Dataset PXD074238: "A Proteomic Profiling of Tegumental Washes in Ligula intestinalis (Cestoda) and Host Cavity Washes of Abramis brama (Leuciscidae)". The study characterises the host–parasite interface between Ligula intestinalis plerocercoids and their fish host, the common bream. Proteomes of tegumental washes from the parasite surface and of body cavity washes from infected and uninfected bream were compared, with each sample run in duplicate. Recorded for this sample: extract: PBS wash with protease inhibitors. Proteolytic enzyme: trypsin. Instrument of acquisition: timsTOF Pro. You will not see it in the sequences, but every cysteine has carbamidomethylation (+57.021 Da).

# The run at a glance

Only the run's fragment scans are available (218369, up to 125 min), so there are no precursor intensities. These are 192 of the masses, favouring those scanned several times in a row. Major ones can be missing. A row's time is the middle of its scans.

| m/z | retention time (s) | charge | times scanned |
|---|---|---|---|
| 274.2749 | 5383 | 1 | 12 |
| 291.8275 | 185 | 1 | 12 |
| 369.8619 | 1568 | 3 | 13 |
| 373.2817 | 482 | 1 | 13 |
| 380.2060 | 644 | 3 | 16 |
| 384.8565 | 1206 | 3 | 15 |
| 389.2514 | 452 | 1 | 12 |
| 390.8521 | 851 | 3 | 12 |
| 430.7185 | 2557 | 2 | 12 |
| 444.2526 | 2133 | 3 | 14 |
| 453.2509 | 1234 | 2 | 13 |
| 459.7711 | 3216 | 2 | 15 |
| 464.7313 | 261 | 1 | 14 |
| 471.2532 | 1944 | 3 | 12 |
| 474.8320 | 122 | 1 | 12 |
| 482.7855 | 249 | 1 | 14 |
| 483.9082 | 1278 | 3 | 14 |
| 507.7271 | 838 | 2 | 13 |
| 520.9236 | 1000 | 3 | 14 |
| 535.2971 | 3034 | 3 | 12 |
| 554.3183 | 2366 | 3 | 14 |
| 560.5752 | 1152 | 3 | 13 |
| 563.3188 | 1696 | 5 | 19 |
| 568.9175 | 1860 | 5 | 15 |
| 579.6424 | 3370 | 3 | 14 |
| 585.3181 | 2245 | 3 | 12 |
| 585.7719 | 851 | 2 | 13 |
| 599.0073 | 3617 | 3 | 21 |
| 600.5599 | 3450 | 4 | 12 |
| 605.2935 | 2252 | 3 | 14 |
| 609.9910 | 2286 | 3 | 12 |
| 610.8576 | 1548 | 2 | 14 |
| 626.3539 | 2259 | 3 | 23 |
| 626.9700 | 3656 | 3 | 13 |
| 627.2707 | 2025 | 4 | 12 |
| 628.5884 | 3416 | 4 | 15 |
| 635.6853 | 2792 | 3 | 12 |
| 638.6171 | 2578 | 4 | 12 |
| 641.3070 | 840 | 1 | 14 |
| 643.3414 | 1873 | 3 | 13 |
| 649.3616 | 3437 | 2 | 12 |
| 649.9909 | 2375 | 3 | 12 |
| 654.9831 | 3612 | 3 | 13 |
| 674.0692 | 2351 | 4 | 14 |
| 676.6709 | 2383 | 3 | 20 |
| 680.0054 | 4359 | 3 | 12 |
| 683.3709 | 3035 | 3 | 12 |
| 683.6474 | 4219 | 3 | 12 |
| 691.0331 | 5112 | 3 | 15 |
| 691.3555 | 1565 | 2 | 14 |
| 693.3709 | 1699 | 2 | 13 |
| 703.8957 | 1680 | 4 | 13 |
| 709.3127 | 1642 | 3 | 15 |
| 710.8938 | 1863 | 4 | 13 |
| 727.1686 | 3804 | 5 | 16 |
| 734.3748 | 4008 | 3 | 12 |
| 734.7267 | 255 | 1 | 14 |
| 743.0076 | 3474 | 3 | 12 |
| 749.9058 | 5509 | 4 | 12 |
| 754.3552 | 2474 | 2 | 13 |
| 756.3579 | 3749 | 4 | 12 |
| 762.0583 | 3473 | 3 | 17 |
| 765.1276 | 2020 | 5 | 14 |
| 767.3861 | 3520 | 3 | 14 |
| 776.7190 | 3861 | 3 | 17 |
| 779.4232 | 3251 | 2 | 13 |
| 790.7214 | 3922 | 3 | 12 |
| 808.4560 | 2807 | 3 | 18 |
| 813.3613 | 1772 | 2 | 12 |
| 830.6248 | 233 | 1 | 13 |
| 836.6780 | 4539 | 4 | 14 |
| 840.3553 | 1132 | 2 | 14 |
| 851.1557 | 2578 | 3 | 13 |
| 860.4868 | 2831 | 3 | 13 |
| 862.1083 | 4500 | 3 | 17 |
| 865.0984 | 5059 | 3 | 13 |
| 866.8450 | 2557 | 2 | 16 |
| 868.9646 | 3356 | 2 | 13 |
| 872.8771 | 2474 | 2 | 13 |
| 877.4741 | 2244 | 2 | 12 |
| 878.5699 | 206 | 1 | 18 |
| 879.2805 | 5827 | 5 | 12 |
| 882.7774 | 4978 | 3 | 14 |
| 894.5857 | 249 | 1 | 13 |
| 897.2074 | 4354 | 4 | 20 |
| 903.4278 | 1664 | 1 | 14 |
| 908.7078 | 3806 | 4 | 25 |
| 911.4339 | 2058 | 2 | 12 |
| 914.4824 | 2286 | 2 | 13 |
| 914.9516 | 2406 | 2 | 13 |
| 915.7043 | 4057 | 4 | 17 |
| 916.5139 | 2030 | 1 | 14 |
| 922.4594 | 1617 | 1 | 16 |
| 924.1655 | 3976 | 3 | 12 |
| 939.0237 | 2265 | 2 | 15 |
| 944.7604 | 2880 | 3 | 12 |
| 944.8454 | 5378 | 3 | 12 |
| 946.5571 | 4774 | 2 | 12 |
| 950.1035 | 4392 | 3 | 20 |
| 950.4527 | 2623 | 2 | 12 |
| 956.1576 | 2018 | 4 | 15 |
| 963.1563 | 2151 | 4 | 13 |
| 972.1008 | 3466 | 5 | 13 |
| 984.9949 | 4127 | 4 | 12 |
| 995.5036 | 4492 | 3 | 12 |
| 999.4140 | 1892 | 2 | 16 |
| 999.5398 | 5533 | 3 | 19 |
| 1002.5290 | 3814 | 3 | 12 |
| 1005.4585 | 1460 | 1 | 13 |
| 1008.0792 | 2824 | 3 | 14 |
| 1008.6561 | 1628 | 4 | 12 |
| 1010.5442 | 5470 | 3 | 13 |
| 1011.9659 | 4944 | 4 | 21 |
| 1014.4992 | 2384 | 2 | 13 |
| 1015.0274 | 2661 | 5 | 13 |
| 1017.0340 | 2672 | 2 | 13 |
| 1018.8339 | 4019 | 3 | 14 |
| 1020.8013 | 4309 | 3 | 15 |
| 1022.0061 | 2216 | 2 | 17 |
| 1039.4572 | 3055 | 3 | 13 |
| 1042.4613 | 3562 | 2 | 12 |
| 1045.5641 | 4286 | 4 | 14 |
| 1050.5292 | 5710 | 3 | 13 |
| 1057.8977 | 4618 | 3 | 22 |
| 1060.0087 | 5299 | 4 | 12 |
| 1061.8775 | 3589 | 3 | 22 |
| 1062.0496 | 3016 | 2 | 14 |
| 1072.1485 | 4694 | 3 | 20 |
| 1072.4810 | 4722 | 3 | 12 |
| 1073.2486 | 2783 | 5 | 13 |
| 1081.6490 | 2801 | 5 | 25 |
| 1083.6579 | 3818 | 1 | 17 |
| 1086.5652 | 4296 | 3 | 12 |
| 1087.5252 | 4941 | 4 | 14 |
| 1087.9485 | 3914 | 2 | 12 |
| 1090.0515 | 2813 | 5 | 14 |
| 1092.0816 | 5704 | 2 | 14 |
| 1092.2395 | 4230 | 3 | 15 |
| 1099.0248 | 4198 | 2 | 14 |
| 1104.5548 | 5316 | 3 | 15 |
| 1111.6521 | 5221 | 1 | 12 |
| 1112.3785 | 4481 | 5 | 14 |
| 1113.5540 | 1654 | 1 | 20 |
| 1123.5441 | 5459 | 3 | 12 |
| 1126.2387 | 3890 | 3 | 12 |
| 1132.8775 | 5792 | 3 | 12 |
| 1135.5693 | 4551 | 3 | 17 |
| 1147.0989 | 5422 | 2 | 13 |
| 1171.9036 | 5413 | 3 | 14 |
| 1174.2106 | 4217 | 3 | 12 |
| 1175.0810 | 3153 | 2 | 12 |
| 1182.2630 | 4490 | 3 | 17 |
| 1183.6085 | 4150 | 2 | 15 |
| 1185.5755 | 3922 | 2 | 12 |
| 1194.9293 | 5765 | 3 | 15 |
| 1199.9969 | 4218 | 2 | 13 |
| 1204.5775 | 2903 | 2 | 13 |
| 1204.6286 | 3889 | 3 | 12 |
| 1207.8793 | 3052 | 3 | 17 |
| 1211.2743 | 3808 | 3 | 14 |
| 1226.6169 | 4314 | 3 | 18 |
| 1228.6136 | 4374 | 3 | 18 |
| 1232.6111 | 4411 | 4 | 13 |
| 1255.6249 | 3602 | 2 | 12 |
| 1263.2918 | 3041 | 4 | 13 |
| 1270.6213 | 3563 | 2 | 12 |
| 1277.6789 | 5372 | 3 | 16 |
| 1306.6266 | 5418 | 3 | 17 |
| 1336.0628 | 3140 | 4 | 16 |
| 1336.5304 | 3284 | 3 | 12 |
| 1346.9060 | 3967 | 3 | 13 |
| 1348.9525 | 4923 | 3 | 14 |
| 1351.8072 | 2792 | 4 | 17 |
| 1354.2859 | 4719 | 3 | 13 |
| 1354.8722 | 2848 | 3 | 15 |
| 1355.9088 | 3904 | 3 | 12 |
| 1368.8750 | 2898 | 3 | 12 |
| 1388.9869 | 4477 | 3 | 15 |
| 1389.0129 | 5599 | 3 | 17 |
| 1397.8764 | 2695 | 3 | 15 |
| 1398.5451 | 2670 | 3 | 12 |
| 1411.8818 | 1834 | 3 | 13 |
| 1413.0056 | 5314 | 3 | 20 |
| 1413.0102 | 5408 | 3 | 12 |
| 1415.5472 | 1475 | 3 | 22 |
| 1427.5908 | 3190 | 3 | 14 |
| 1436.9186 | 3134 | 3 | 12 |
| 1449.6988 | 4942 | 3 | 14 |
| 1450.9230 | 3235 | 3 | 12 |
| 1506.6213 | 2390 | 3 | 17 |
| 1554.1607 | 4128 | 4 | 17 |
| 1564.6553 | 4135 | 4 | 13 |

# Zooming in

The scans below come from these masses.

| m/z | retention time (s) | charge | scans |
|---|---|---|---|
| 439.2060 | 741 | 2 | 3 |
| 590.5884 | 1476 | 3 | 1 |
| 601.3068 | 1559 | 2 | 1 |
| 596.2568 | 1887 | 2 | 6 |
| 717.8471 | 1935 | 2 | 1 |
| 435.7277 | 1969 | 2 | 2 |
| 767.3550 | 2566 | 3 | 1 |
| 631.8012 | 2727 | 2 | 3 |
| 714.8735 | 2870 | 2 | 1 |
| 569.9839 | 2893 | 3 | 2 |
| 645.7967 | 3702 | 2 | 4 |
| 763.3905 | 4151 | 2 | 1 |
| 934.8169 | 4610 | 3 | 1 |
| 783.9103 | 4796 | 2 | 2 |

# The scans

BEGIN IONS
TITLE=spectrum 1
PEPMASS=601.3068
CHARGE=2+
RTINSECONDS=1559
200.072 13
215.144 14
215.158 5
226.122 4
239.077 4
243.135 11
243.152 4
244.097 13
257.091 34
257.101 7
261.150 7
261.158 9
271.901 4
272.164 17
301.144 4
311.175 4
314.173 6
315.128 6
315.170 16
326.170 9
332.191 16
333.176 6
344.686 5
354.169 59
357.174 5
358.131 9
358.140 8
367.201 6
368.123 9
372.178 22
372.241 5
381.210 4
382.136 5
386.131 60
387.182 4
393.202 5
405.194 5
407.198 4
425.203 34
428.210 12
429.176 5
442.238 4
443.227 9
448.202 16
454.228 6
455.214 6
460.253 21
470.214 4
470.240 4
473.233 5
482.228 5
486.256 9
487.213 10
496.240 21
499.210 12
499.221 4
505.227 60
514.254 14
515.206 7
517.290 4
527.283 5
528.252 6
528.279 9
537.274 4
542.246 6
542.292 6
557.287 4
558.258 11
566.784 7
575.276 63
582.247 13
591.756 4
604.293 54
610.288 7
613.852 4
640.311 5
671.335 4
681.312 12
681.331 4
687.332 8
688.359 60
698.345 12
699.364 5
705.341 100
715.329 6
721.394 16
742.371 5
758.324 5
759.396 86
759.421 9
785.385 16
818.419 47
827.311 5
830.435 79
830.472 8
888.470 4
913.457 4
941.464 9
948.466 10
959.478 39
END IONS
Peak annotations:
y2 +NK: 261.158
y3 +A: 332.191
y4 +Q: 460.253
y5 +D: 575.276
y6 +I: 688.359
y6^2+: 344.686
y7 +A: 759.396
y8 +A: 830.435
y9 +E: 959.478
b2 +EL: 243.135
b3 +E: 372.178
b5 +AA: 514.254
b7 +ID: 742.371
b9 +QA: 941.464
y3-17: 315.170
y4-18: 442.238
y4-17: 443.227
y5-17: 558.258
y6-17: 671.335
y10-17^2+: 528.279
b3-18: 354.169
b4-18: 425.203
b5-18: 496.240
a5: 486.256
internal-LEA: 314.173
internal-DQA: 315.128
internal-DQAN: 429.176
Peptide: ELEAAIDQANK
Estimated confidence: very strong

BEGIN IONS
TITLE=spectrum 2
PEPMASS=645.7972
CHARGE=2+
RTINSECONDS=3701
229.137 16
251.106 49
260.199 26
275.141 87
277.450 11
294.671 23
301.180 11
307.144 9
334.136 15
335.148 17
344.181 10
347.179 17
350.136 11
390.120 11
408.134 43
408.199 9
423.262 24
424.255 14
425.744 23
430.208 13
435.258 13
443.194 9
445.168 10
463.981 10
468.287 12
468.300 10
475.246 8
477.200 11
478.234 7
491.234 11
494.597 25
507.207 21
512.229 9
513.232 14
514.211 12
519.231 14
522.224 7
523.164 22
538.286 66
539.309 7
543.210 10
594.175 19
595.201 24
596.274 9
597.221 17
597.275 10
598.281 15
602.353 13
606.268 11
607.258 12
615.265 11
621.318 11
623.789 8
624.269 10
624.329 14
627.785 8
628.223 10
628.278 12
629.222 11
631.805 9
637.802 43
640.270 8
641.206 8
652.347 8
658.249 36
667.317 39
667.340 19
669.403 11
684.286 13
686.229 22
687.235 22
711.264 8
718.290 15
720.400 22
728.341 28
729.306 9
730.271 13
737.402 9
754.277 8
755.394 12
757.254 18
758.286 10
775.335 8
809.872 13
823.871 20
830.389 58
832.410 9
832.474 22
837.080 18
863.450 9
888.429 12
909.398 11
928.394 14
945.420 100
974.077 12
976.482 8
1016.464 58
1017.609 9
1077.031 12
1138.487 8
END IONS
Peak annotations:
y2 +IK: 260.199
y3 +Y: 423.262
y4 +D: 538.286
y5 +E: 667.340
y6 +Y: 830.389
y7 +D: 945.420
y8 +A: 1016.464
b2 +[+27.9949]-VF: 275.141
b5 +ADY: 624.269
y7-17: 928.394
b4-18: 443.194
a5: 596.274
internal-ADY: 350.136
Peptide: [+27.9949]-VFADYEDYIK
Estimated confidence: moderate

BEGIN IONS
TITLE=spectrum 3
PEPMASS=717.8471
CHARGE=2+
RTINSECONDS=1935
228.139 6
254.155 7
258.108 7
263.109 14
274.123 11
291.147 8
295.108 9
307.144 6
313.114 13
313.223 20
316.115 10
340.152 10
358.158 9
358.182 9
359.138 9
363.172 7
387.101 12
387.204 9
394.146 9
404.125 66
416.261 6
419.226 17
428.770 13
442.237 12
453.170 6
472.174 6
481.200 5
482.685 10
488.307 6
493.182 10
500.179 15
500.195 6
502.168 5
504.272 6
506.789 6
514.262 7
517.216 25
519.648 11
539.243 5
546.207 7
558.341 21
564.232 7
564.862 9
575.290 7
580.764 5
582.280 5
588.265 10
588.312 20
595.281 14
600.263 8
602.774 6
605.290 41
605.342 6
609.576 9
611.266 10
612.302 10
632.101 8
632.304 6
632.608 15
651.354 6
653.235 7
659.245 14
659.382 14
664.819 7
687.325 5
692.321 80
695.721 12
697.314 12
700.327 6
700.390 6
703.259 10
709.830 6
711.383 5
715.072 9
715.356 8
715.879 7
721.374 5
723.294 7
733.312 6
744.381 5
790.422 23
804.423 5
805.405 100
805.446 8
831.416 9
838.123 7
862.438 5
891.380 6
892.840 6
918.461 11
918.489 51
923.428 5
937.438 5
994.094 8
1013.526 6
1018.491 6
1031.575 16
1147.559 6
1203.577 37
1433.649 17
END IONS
Peak annotations:
y5: 419.226
y7 +GE: 605.290
y8 +S: 692.321
y9 +I: 805.405
y10 +L: 918.489
y11 +I: 1031.575
b3 +DQC: 404.125
y7-17: 588.265
b3-17: 387.101
b4-17: 500.179
internal-CIL: 387.204
Peptide: DQCILISGESGAGK
Estimated confidence: strong

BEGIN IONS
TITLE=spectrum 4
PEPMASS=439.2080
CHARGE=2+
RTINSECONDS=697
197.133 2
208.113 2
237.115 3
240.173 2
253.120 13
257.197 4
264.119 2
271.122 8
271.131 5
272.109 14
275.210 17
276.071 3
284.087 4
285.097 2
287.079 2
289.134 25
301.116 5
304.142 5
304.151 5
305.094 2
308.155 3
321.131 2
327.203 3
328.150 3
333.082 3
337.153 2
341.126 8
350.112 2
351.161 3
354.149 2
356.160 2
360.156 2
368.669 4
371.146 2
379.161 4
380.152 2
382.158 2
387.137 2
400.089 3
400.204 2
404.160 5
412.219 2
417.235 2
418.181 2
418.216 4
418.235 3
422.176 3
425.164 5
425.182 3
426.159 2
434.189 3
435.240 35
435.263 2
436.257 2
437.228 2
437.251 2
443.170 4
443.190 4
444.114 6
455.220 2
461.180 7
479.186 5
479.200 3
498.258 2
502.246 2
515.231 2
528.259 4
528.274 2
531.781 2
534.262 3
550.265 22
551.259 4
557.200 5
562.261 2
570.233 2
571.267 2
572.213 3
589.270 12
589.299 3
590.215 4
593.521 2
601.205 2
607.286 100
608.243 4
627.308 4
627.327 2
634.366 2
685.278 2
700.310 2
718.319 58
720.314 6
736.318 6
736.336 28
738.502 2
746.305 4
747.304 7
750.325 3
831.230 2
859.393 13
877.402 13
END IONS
Peak annotations:
y2 +KK: 275.210
y3 +C: 435.240
y4 +D: 550.265
y5 +G: 607.286
y5^2+: 304.151
y6 +E: 736.336
y6^2+: 368.669
b2 +[+27.9949]-IE: 271.131
b3 +G: 328.150
b4 +D: 443.170
y2-18: 257.197
y3-17: 418.216
y5-18: 589.270
y6-18: 718.319
y6-17^2+: 360.156
b2-18: 253.120
b4-18: 425.164
internal-CK: 289.134
internal-DCK: 404.160
internal-GDCK: 461.180
Peptide: [+27.9949]-IEGDCKK
Estimated confidence: strong

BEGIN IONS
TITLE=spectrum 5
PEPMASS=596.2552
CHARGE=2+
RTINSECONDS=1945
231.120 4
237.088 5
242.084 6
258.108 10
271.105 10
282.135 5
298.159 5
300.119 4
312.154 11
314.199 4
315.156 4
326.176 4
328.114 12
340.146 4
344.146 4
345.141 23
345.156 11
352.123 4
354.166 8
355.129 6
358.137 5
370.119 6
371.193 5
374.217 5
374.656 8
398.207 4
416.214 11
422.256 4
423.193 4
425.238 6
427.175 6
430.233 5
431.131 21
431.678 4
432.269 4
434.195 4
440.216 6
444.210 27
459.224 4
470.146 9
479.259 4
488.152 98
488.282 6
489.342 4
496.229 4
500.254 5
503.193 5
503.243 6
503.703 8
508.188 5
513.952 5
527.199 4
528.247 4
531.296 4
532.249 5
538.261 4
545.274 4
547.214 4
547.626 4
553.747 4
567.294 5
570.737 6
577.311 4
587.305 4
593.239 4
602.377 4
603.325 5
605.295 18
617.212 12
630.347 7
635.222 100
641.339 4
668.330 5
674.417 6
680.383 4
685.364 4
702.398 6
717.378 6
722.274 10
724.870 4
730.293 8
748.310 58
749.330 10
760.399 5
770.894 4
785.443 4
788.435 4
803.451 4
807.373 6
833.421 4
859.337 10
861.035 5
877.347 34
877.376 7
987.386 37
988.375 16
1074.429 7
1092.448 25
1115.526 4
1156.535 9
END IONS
Peak annotations:
y2 +DH: 271.105
y3 +C: 431.131
y4 +G: 488.152
y5 +F: 635.222
y6 +L: 748.310
y6^2+: 374.656
y7 +Q[+0.9840]: 877.347
y9 +SQ: 1092.448
b4: 444.210
y4-18: 470.146
y5-18: 617.212
y6-18: 730.293
y7-18: 859.337
y8-18: 987.386
y8-17: 988.375
y9-18: 1074.429
b4-17: 427.175
a4: 416.214
internal-QQ[+0.9840]: 258.108
internal-SQQ[+0.9840]: 345.141
internal-QQ[+0.9840]L: 371.193
Peptide: VSQQ[+0.9840]LFGCDH
Estimated confidence: very strong

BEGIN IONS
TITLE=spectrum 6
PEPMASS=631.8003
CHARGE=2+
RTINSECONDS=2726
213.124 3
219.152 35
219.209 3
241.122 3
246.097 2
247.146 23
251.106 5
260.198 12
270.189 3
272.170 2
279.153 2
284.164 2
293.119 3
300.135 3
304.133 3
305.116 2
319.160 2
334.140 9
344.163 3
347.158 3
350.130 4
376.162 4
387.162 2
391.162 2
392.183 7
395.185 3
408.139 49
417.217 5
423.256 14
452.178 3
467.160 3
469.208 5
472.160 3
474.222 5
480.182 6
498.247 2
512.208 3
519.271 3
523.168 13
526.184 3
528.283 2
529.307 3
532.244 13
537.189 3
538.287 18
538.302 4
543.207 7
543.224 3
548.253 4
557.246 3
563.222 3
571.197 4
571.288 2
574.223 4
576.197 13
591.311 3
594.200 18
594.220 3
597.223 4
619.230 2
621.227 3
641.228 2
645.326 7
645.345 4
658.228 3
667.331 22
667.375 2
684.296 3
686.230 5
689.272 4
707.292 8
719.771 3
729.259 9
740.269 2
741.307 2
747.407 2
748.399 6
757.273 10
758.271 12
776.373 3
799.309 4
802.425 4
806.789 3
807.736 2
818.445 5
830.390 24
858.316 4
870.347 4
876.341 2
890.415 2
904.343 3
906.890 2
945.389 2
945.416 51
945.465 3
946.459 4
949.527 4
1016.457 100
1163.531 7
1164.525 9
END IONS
Peak annotations:
y2 +IK: 260.198
y3 +Y: 423.256
y4 +D: 538.287
y5 +E: 667.331
y6 +Y: 830.390
y7 +D: 945.416
y8 +A: 1016.457
y9 +F: 1163.531
b2 +VF: 247.146
b6-18: 707.292
a2: 219.152
internal-FAD: 334.140
internal-DYI: 392.183
internal-DYE: 408.139
internal-DYED: 523.168
y9 iso1: 1164.525
Peptide: VFADYEDYIK
Estimated confidence: very strong

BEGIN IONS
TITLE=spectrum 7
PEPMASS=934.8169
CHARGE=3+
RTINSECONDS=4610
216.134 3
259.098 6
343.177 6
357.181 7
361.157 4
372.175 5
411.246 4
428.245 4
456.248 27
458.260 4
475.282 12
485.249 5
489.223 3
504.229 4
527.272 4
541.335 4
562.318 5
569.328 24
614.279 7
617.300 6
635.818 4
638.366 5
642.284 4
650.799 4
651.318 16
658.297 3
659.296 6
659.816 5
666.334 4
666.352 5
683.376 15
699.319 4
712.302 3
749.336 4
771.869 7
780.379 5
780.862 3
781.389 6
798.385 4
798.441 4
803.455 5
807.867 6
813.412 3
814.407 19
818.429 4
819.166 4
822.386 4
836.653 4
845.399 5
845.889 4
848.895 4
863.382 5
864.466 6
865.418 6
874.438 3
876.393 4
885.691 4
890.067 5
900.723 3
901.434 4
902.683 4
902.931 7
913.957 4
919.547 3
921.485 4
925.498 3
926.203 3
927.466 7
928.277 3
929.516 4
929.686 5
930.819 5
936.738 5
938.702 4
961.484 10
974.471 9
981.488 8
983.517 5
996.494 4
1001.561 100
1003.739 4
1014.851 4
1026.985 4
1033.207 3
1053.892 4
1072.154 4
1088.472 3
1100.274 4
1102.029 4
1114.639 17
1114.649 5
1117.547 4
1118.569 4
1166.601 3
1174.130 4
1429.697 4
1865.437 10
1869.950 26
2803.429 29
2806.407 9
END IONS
Peak annotations:
y4: 475.282
y5 +S: 562.318
y7 +QI: 803.455
y9 +PT: 1001.561
y10 +L: 1114.649
y15^2+: 864.466
y16^2+ +N: 921.485
y19^2+ +NMF: 1117.547
b3 +NLE: 357.181
b4 +V: 456.248
b5 +L: 569.328
b6 +N: 683.376
b7 +M: 814.407
b8 +F: 961.484
y4-17: 458.260
y14-18^2+: 798.441
b6-17: 666.352
a5: 541.335
internal-IEE: 372.175
Peptide: NLEVLNMFNNQIEELPTQISSLQK
Estimated confidence: very strong

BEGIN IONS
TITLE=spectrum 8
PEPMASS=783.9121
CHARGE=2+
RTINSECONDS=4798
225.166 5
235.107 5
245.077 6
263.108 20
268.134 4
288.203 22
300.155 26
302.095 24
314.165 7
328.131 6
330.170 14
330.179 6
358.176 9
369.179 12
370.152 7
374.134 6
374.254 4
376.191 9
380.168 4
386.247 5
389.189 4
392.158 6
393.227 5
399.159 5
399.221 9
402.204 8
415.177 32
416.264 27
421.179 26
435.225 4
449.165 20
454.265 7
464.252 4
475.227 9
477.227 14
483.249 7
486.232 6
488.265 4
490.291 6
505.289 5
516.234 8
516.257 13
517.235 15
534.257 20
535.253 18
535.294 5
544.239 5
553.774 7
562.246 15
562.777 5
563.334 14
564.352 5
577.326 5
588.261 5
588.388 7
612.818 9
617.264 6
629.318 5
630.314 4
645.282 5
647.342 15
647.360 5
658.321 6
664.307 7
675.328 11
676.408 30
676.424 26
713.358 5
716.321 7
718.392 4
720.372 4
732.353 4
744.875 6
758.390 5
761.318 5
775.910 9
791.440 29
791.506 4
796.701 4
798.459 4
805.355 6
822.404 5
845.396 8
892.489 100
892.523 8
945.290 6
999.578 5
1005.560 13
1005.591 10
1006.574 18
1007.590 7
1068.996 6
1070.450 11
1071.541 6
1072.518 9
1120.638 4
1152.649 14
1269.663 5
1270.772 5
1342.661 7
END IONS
Peak annotations:
y2 +LR: 288.203
y3 +Q: 416.264
y4 +F: 563.334
y5 +L: 676.408
y6 +D: 791.440
y7 +T: 892.489
y8 +L: 1005.560
y9 +F: 1152.649
b3 +IGE: 300.155
b4 +D: 415.177
b5 +F: 562.246
b6 +L: 675.328
b5-18: 544.239
a5: 534.257
a6: 647.342
internal-GED: 302.095
internal-GEDF: 449.165
Peptide: IGEDFLTDLFQLR
Estimated confidence: very strong

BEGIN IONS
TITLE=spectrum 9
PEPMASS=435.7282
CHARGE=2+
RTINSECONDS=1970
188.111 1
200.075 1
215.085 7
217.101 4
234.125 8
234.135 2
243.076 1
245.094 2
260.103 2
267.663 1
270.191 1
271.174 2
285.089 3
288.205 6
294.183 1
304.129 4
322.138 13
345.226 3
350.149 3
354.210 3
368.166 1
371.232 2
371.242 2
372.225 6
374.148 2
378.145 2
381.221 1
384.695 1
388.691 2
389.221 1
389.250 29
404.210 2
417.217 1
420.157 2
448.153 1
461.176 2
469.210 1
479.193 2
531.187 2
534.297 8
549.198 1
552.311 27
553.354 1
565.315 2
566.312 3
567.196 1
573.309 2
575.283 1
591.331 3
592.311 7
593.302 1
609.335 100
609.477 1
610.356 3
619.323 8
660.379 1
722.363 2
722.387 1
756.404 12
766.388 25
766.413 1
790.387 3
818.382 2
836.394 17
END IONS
Peak annotations:
y2 +LR: 288.205
y3 +T: 389.250
y4 +Y: 552.311
y5 +G: 609.335
y6 +F: 756.404
y2-18: 270.191
y2-17: 271.174
y3-18: 371.242
y3-17: 372.225
y4-18: 534.297
y5-18: 591.331
y5-17: 592.311
b2-17: 245.094
a2: 234.125
internal-GYT-18: 304.129
internal-GYT: 322.138
internal-FGYT: 469.210
Peptide: NFGYTLR
Estimated confidence: strong

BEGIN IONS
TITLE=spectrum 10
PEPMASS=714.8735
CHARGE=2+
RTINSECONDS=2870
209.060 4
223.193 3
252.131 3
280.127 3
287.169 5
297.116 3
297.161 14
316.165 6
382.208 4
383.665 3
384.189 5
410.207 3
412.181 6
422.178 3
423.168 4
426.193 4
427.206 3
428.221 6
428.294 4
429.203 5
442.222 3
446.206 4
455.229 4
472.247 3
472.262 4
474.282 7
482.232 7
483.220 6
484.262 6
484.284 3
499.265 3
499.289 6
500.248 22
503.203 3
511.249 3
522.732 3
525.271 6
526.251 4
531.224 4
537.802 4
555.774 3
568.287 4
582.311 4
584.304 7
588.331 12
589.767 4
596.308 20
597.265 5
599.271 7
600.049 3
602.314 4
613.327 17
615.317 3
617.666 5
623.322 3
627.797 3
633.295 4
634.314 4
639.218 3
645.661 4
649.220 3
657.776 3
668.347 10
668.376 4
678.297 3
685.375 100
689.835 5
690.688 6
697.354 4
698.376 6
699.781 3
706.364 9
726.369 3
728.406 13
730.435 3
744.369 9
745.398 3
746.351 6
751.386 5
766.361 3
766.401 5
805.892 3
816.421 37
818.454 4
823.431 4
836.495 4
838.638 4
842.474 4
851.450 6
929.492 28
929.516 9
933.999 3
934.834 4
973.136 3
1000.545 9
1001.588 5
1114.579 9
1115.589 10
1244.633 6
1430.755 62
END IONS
Peak annotations:
y3 +WLR: 474.282
y4 +N: 588.331
y5 +P: 685.375
y6 +M: 816.421
y7 +L: 929.492
y8 +A: 1000.545
y9 +N: 1114.579
b4: 429.203
b5 +A: 500.248
b6 +L: 613.327
b7 +M: 744.369
y5-17: 668.347
b3-18: 297.161
b4-17: 412.181
b5-18: 482.232
b5-17: 483.220
b6-17: 596.308
b7-18: 726.369
a3: 287.169
a5: 472.247
p-17^2+: 706.364
y9 iso1: 1115.589
Peptide: GKENALMPNWLR
Estimated confidence: very strong

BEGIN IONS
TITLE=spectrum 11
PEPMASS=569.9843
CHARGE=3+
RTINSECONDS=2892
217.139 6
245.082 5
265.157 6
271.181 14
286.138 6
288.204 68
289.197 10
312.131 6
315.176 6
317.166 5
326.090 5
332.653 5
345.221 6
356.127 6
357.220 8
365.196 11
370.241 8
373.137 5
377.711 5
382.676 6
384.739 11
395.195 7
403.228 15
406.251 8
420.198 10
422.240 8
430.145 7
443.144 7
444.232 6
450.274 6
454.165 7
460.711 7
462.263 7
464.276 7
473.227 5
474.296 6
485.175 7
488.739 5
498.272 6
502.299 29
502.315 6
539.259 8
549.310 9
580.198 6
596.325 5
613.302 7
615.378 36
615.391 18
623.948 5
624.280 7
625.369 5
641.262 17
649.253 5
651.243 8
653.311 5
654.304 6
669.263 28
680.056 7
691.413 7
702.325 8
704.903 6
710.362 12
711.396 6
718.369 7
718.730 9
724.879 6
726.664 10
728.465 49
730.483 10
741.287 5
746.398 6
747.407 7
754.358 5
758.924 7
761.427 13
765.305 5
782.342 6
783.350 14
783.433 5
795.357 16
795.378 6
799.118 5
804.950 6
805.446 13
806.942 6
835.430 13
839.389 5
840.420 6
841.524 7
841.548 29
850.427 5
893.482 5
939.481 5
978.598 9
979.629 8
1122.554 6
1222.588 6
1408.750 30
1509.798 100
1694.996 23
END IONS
Peak annotations:
y2 +LR: 288.204
y3 +D: 403.228
y4 +V: 502.299
y5 +L: 615.378
y6 +I: 728.465
y7 +L: 841.548
y8 +H: 978.598
y13: 1408.750
y14 +T: 1509.798
y15^2+ +V: 804.950
b4: 357.220
y2-17: 271.181
y14-18^2+: 746.398
internal-SDNH: 454.165
Peptide: VVTGGSDNHLILVDLR
Estimated confidence: very strong

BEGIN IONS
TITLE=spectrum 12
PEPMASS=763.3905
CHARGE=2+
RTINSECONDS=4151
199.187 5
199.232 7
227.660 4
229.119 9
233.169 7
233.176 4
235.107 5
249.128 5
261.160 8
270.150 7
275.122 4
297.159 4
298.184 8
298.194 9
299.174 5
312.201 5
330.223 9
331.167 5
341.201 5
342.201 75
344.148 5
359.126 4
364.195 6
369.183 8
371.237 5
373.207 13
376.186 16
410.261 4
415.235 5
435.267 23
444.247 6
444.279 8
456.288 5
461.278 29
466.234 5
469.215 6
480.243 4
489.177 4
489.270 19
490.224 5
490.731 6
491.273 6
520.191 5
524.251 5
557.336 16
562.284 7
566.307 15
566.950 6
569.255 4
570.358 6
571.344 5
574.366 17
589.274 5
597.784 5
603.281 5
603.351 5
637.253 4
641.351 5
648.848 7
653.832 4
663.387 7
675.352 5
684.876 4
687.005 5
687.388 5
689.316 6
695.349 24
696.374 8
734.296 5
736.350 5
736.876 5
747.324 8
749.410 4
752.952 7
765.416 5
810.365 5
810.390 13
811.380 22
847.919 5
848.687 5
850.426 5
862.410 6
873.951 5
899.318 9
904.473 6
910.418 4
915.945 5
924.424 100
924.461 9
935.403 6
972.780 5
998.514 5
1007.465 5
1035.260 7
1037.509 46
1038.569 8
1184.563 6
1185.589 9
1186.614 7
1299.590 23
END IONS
Peak annotations:
y3 +FIR: 435.267
y4 +M: 566.307
y5 +E: 695.349
y6 +D: 810.390
y7 +N: 924.424
y8 +I: 1037.509
y9 +F: 1184.563
y10 +D: 1299.590
b3 +LLD: 342.201
b4 +F: 489.270
internal-LDF: 376.186
internal-DFIN: 490.224
Peptide: LLDFINDEMFIR
Estimated confidence: very strong

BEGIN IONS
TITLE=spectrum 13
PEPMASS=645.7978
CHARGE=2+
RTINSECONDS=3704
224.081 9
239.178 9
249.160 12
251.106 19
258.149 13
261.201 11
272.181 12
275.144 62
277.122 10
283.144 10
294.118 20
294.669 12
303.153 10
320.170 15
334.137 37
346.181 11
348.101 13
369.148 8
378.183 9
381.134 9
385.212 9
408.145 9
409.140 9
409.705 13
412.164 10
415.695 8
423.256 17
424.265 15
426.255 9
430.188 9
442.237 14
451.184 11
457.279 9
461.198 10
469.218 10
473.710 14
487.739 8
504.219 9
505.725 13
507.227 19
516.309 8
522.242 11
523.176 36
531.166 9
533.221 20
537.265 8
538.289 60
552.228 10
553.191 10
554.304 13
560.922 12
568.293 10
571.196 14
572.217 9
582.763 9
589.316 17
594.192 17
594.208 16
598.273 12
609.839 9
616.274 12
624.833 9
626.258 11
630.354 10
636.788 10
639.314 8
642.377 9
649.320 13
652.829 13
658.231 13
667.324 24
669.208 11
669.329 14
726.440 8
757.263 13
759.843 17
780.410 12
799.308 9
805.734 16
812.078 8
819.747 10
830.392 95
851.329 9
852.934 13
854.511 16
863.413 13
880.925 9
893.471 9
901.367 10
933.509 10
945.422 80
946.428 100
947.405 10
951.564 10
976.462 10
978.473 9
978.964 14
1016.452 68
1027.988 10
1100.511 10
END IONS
Against scan 6, this peptide measures about 28.00 Da heavier. The peaks in common include scan 6's y3, y4, y5, y6, y7 and y8. Shifted by that mass: scan 6's b2 to 275.144.
Peak annotations:
y3 +YIK: 423.256
y4 +D: 538.289
y5 +E: 667.324
y6 +Y: 830.392
y6^2+: 415.695
y7 +D: 945.422
y8 +A: 1016.452
b2 +[+27.9949]-VF: 275.144
b3 +A: 346.181
b4 +D: 461.198
y5-18: 649.320
p-18^2+: 636.788
internal-FAD: 334.137
Peptide: [+27.9949]-VFADYEDYIK
Estimated confidence: strong

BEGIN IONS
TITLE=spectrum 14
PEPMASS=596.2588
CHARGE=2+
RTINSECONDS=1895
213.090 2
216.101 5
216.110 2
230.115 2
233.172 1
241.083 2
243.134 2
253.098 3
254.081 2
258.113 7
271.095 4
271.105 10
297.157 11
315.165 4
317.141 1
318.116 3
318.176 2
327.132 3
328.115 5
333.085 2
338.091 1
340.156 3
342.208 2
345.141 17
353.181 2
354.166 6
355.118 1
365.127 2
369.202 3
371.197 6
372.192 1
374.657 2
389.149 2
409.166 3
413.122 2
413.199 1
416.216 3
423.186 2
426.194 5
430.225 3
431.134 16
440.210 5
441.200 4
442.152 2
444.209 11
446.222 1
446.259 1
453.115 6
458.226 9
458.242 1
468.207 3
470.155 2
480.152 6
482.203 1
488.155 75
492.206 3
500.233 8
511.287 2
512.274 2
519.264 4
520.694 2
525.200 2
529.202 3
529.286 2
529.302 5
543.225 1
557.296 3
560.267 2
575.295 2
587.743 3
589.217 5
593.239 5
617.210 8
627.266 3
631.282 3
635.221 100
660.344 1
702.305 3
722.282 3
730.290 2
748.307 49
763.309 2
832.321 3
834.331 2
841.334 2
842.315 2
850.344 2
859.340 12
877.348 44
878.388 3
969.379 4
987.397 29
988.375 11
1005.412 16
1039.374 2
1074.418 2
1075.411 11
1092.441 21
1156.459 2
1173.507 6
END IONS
The same precursor as scan 5. Shared peaks include that scan's y2, y3, y4, y5, y6, y6^2+, y7 and y9.
Peak annotations:
y2 +DH: 271.105
y3 +C: 431.134
y4 +G: 488.155
y5 +F: 635.221
y5^2+: 318.116
y6 +L: 748.307
y6^2+: 374.657
y7 +Q[+0.9840]: 877.348
y8 +Q: 1005.412
y9 +S: 1092.441
b3 +VSQ: 315.165
b4 +Q[+0.9840]: 444.209
b5 +L: 557.296
y3-18: 413.122
y5-18: 617.210
y6-18: 730.290
y7-18: 859.340
y8-18: 987.397
y8-17: 988.375
y9-18: 1074.418
y9-17: 1075.411
b3-18: 297.157
b4-18: 426.194
a4: 416.216
p-17^2+: 587.743
internal-Q[+0.9840]L: 243.134
internal-SQQ[+0.9840]-18: 327.132
internal-GCD: 333.085
internal-SQQ[+0.9840]: 345.141
internal-FGC: 365.127
internal-SQQ[+0.9840]L: 458.226
internal-FGCD: 480.152
Peptide: VSQQ[+0.9840]LFGCDH
Estimated confidence: very strong

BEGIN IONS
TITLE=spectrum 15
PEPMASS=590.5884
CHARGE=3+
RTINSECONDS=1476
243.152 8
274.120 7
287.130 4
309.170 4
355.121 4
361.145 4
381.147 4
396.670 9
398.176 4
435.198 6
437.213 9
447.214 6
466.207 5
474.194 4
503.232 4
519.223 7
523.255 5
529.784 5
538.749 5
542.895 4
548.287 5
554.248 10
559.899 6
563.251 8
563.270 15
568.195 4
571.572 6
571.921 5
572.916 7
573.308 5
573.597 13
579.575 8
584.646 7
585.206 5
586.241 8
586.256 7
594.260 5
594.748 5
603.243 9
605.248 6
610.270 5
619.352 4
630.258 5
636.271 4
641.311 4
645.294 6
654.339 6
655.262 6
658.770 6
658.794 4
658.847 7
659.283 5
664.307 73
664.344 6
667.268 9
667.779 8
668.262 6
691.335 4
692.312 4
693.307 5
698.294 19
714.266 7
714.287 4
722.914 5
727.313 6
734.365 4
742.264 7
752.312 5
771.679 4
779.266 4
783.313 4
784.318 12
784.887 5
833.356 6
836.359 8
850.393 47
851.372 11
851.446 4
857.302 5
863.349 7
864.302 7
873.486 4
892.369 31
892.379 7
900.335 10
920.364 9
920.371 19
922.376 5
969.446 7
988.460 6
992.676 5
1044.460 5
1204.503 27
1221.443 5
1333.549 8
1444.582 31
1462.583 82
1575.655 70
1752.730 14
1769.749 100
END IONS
Peak annotations:
y3 +MER: 435.198
y4 +Q: 563.270
y5 +T: 664.307
y6 +W: 850.393
y8 +GH: 1044.460
y9 +C: 1204.503
y10 +E: 1333.549
y10^2+: 667.268
y11 +E: 1462.583
y12 +I: 1575.655
b4: 437.213
b7 +ECG: 783.313
b8 +H: 920.371
y2-17: 287.130
y6-17: 833.356
y7-18: 969.446
y10-17^2+: 658.770
y11-18: 1444.582
b11-18^2+: 659.283
a8: 892.369
p: 1769.749
internal-CGH: 355.121
Peptide: GHIEECGHWTQMER
Estimated confidence: very strong

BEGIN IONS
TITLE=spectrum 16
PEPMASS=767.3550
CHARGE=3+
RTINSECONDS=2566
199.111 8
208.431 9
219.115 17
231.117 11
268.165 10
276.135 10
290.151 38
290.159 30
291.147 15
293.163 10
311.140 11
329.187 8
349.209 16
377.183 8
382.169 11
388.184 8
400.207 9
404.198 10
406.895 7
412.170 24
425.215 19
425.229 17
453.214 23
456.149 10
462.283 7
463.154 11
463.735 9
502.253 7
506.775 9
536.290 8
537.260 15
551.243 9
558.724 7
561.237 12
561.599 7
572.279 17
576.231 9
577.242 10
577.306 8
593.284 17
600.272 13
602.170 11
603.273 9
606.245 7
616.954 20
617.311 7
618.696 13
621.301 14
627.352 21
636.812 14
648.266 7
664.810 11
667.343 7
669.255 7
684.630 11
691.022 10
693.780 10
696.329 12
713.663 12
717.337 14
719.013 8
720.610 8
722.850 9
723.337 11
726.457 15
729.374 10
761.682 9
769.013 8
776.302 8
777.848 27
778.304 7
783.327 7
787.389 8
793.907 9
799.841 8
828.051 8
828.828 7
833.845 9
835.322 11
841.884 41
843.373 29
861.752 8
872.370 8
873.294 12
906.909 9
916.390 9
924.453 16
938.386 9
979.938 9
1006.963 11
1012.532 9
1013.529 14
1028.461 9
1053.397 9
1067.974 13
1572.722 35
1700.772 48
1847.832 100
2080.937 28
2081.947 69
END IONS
Peak annotations:
y3 +TTK: 349.209
y4 +I: 462.283
y9: 1012.532
y9^2+: 506.775
y11^2+ +ME: 636.812
y14 +QGD: 1572.722
y15 +Q: 1700.772
y16 +F: 1847.832
y18 +AY: 2081.947
b2 +FA: 219.115
b3 +A: 290.151
b4 +Y: 453.214
b5 +F: 600.272
b9: 1028.461
y14-18^2+: 777.848
y15-18^2+: 841.884
y19-18^2+: 1067.974
p-17^3+: 761.682
internal-SN[+0.9840]GK: 388.184
Peptide: FAAYFQQGDMESN[+0.9840]GKYITTK
Estimated confidence: weak

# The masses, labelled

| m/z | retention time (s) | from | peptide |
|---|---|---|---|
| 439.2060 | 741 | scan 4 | [+27.9949]-IEGDCKK |
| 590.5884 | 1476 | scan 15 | GHIEECGHWTQMER |
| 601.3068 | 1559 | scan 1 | ELEAAIDQANK |
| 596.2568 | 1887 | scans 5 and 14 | VSQQ[+0.9840]LFGCDH |
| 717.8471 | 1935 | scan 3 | DQCILISGESGAGK |
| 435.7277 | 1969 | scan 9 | NFGYTLR |
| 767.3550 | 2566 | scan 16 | FAAYFQQGDMESN[+0.9840]GKYITTK (uncertain) |
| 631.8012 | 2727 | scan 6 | VFADYEDYIK |
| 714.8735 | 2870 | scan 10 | GKENALMPNWLR |
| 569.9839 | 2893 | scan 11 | VVTGGSDNHLILVDLR |
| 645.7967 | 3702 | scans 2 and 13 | [+27.9949]-VFADYEDYIK |
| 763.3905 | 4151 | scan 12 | LLDFINDEMFIR |
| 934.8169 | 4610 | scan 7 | NLEVLNMFNNQIEELPTQISSLQK |
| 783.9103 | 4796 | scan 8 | IGEDFLTDLFQLR |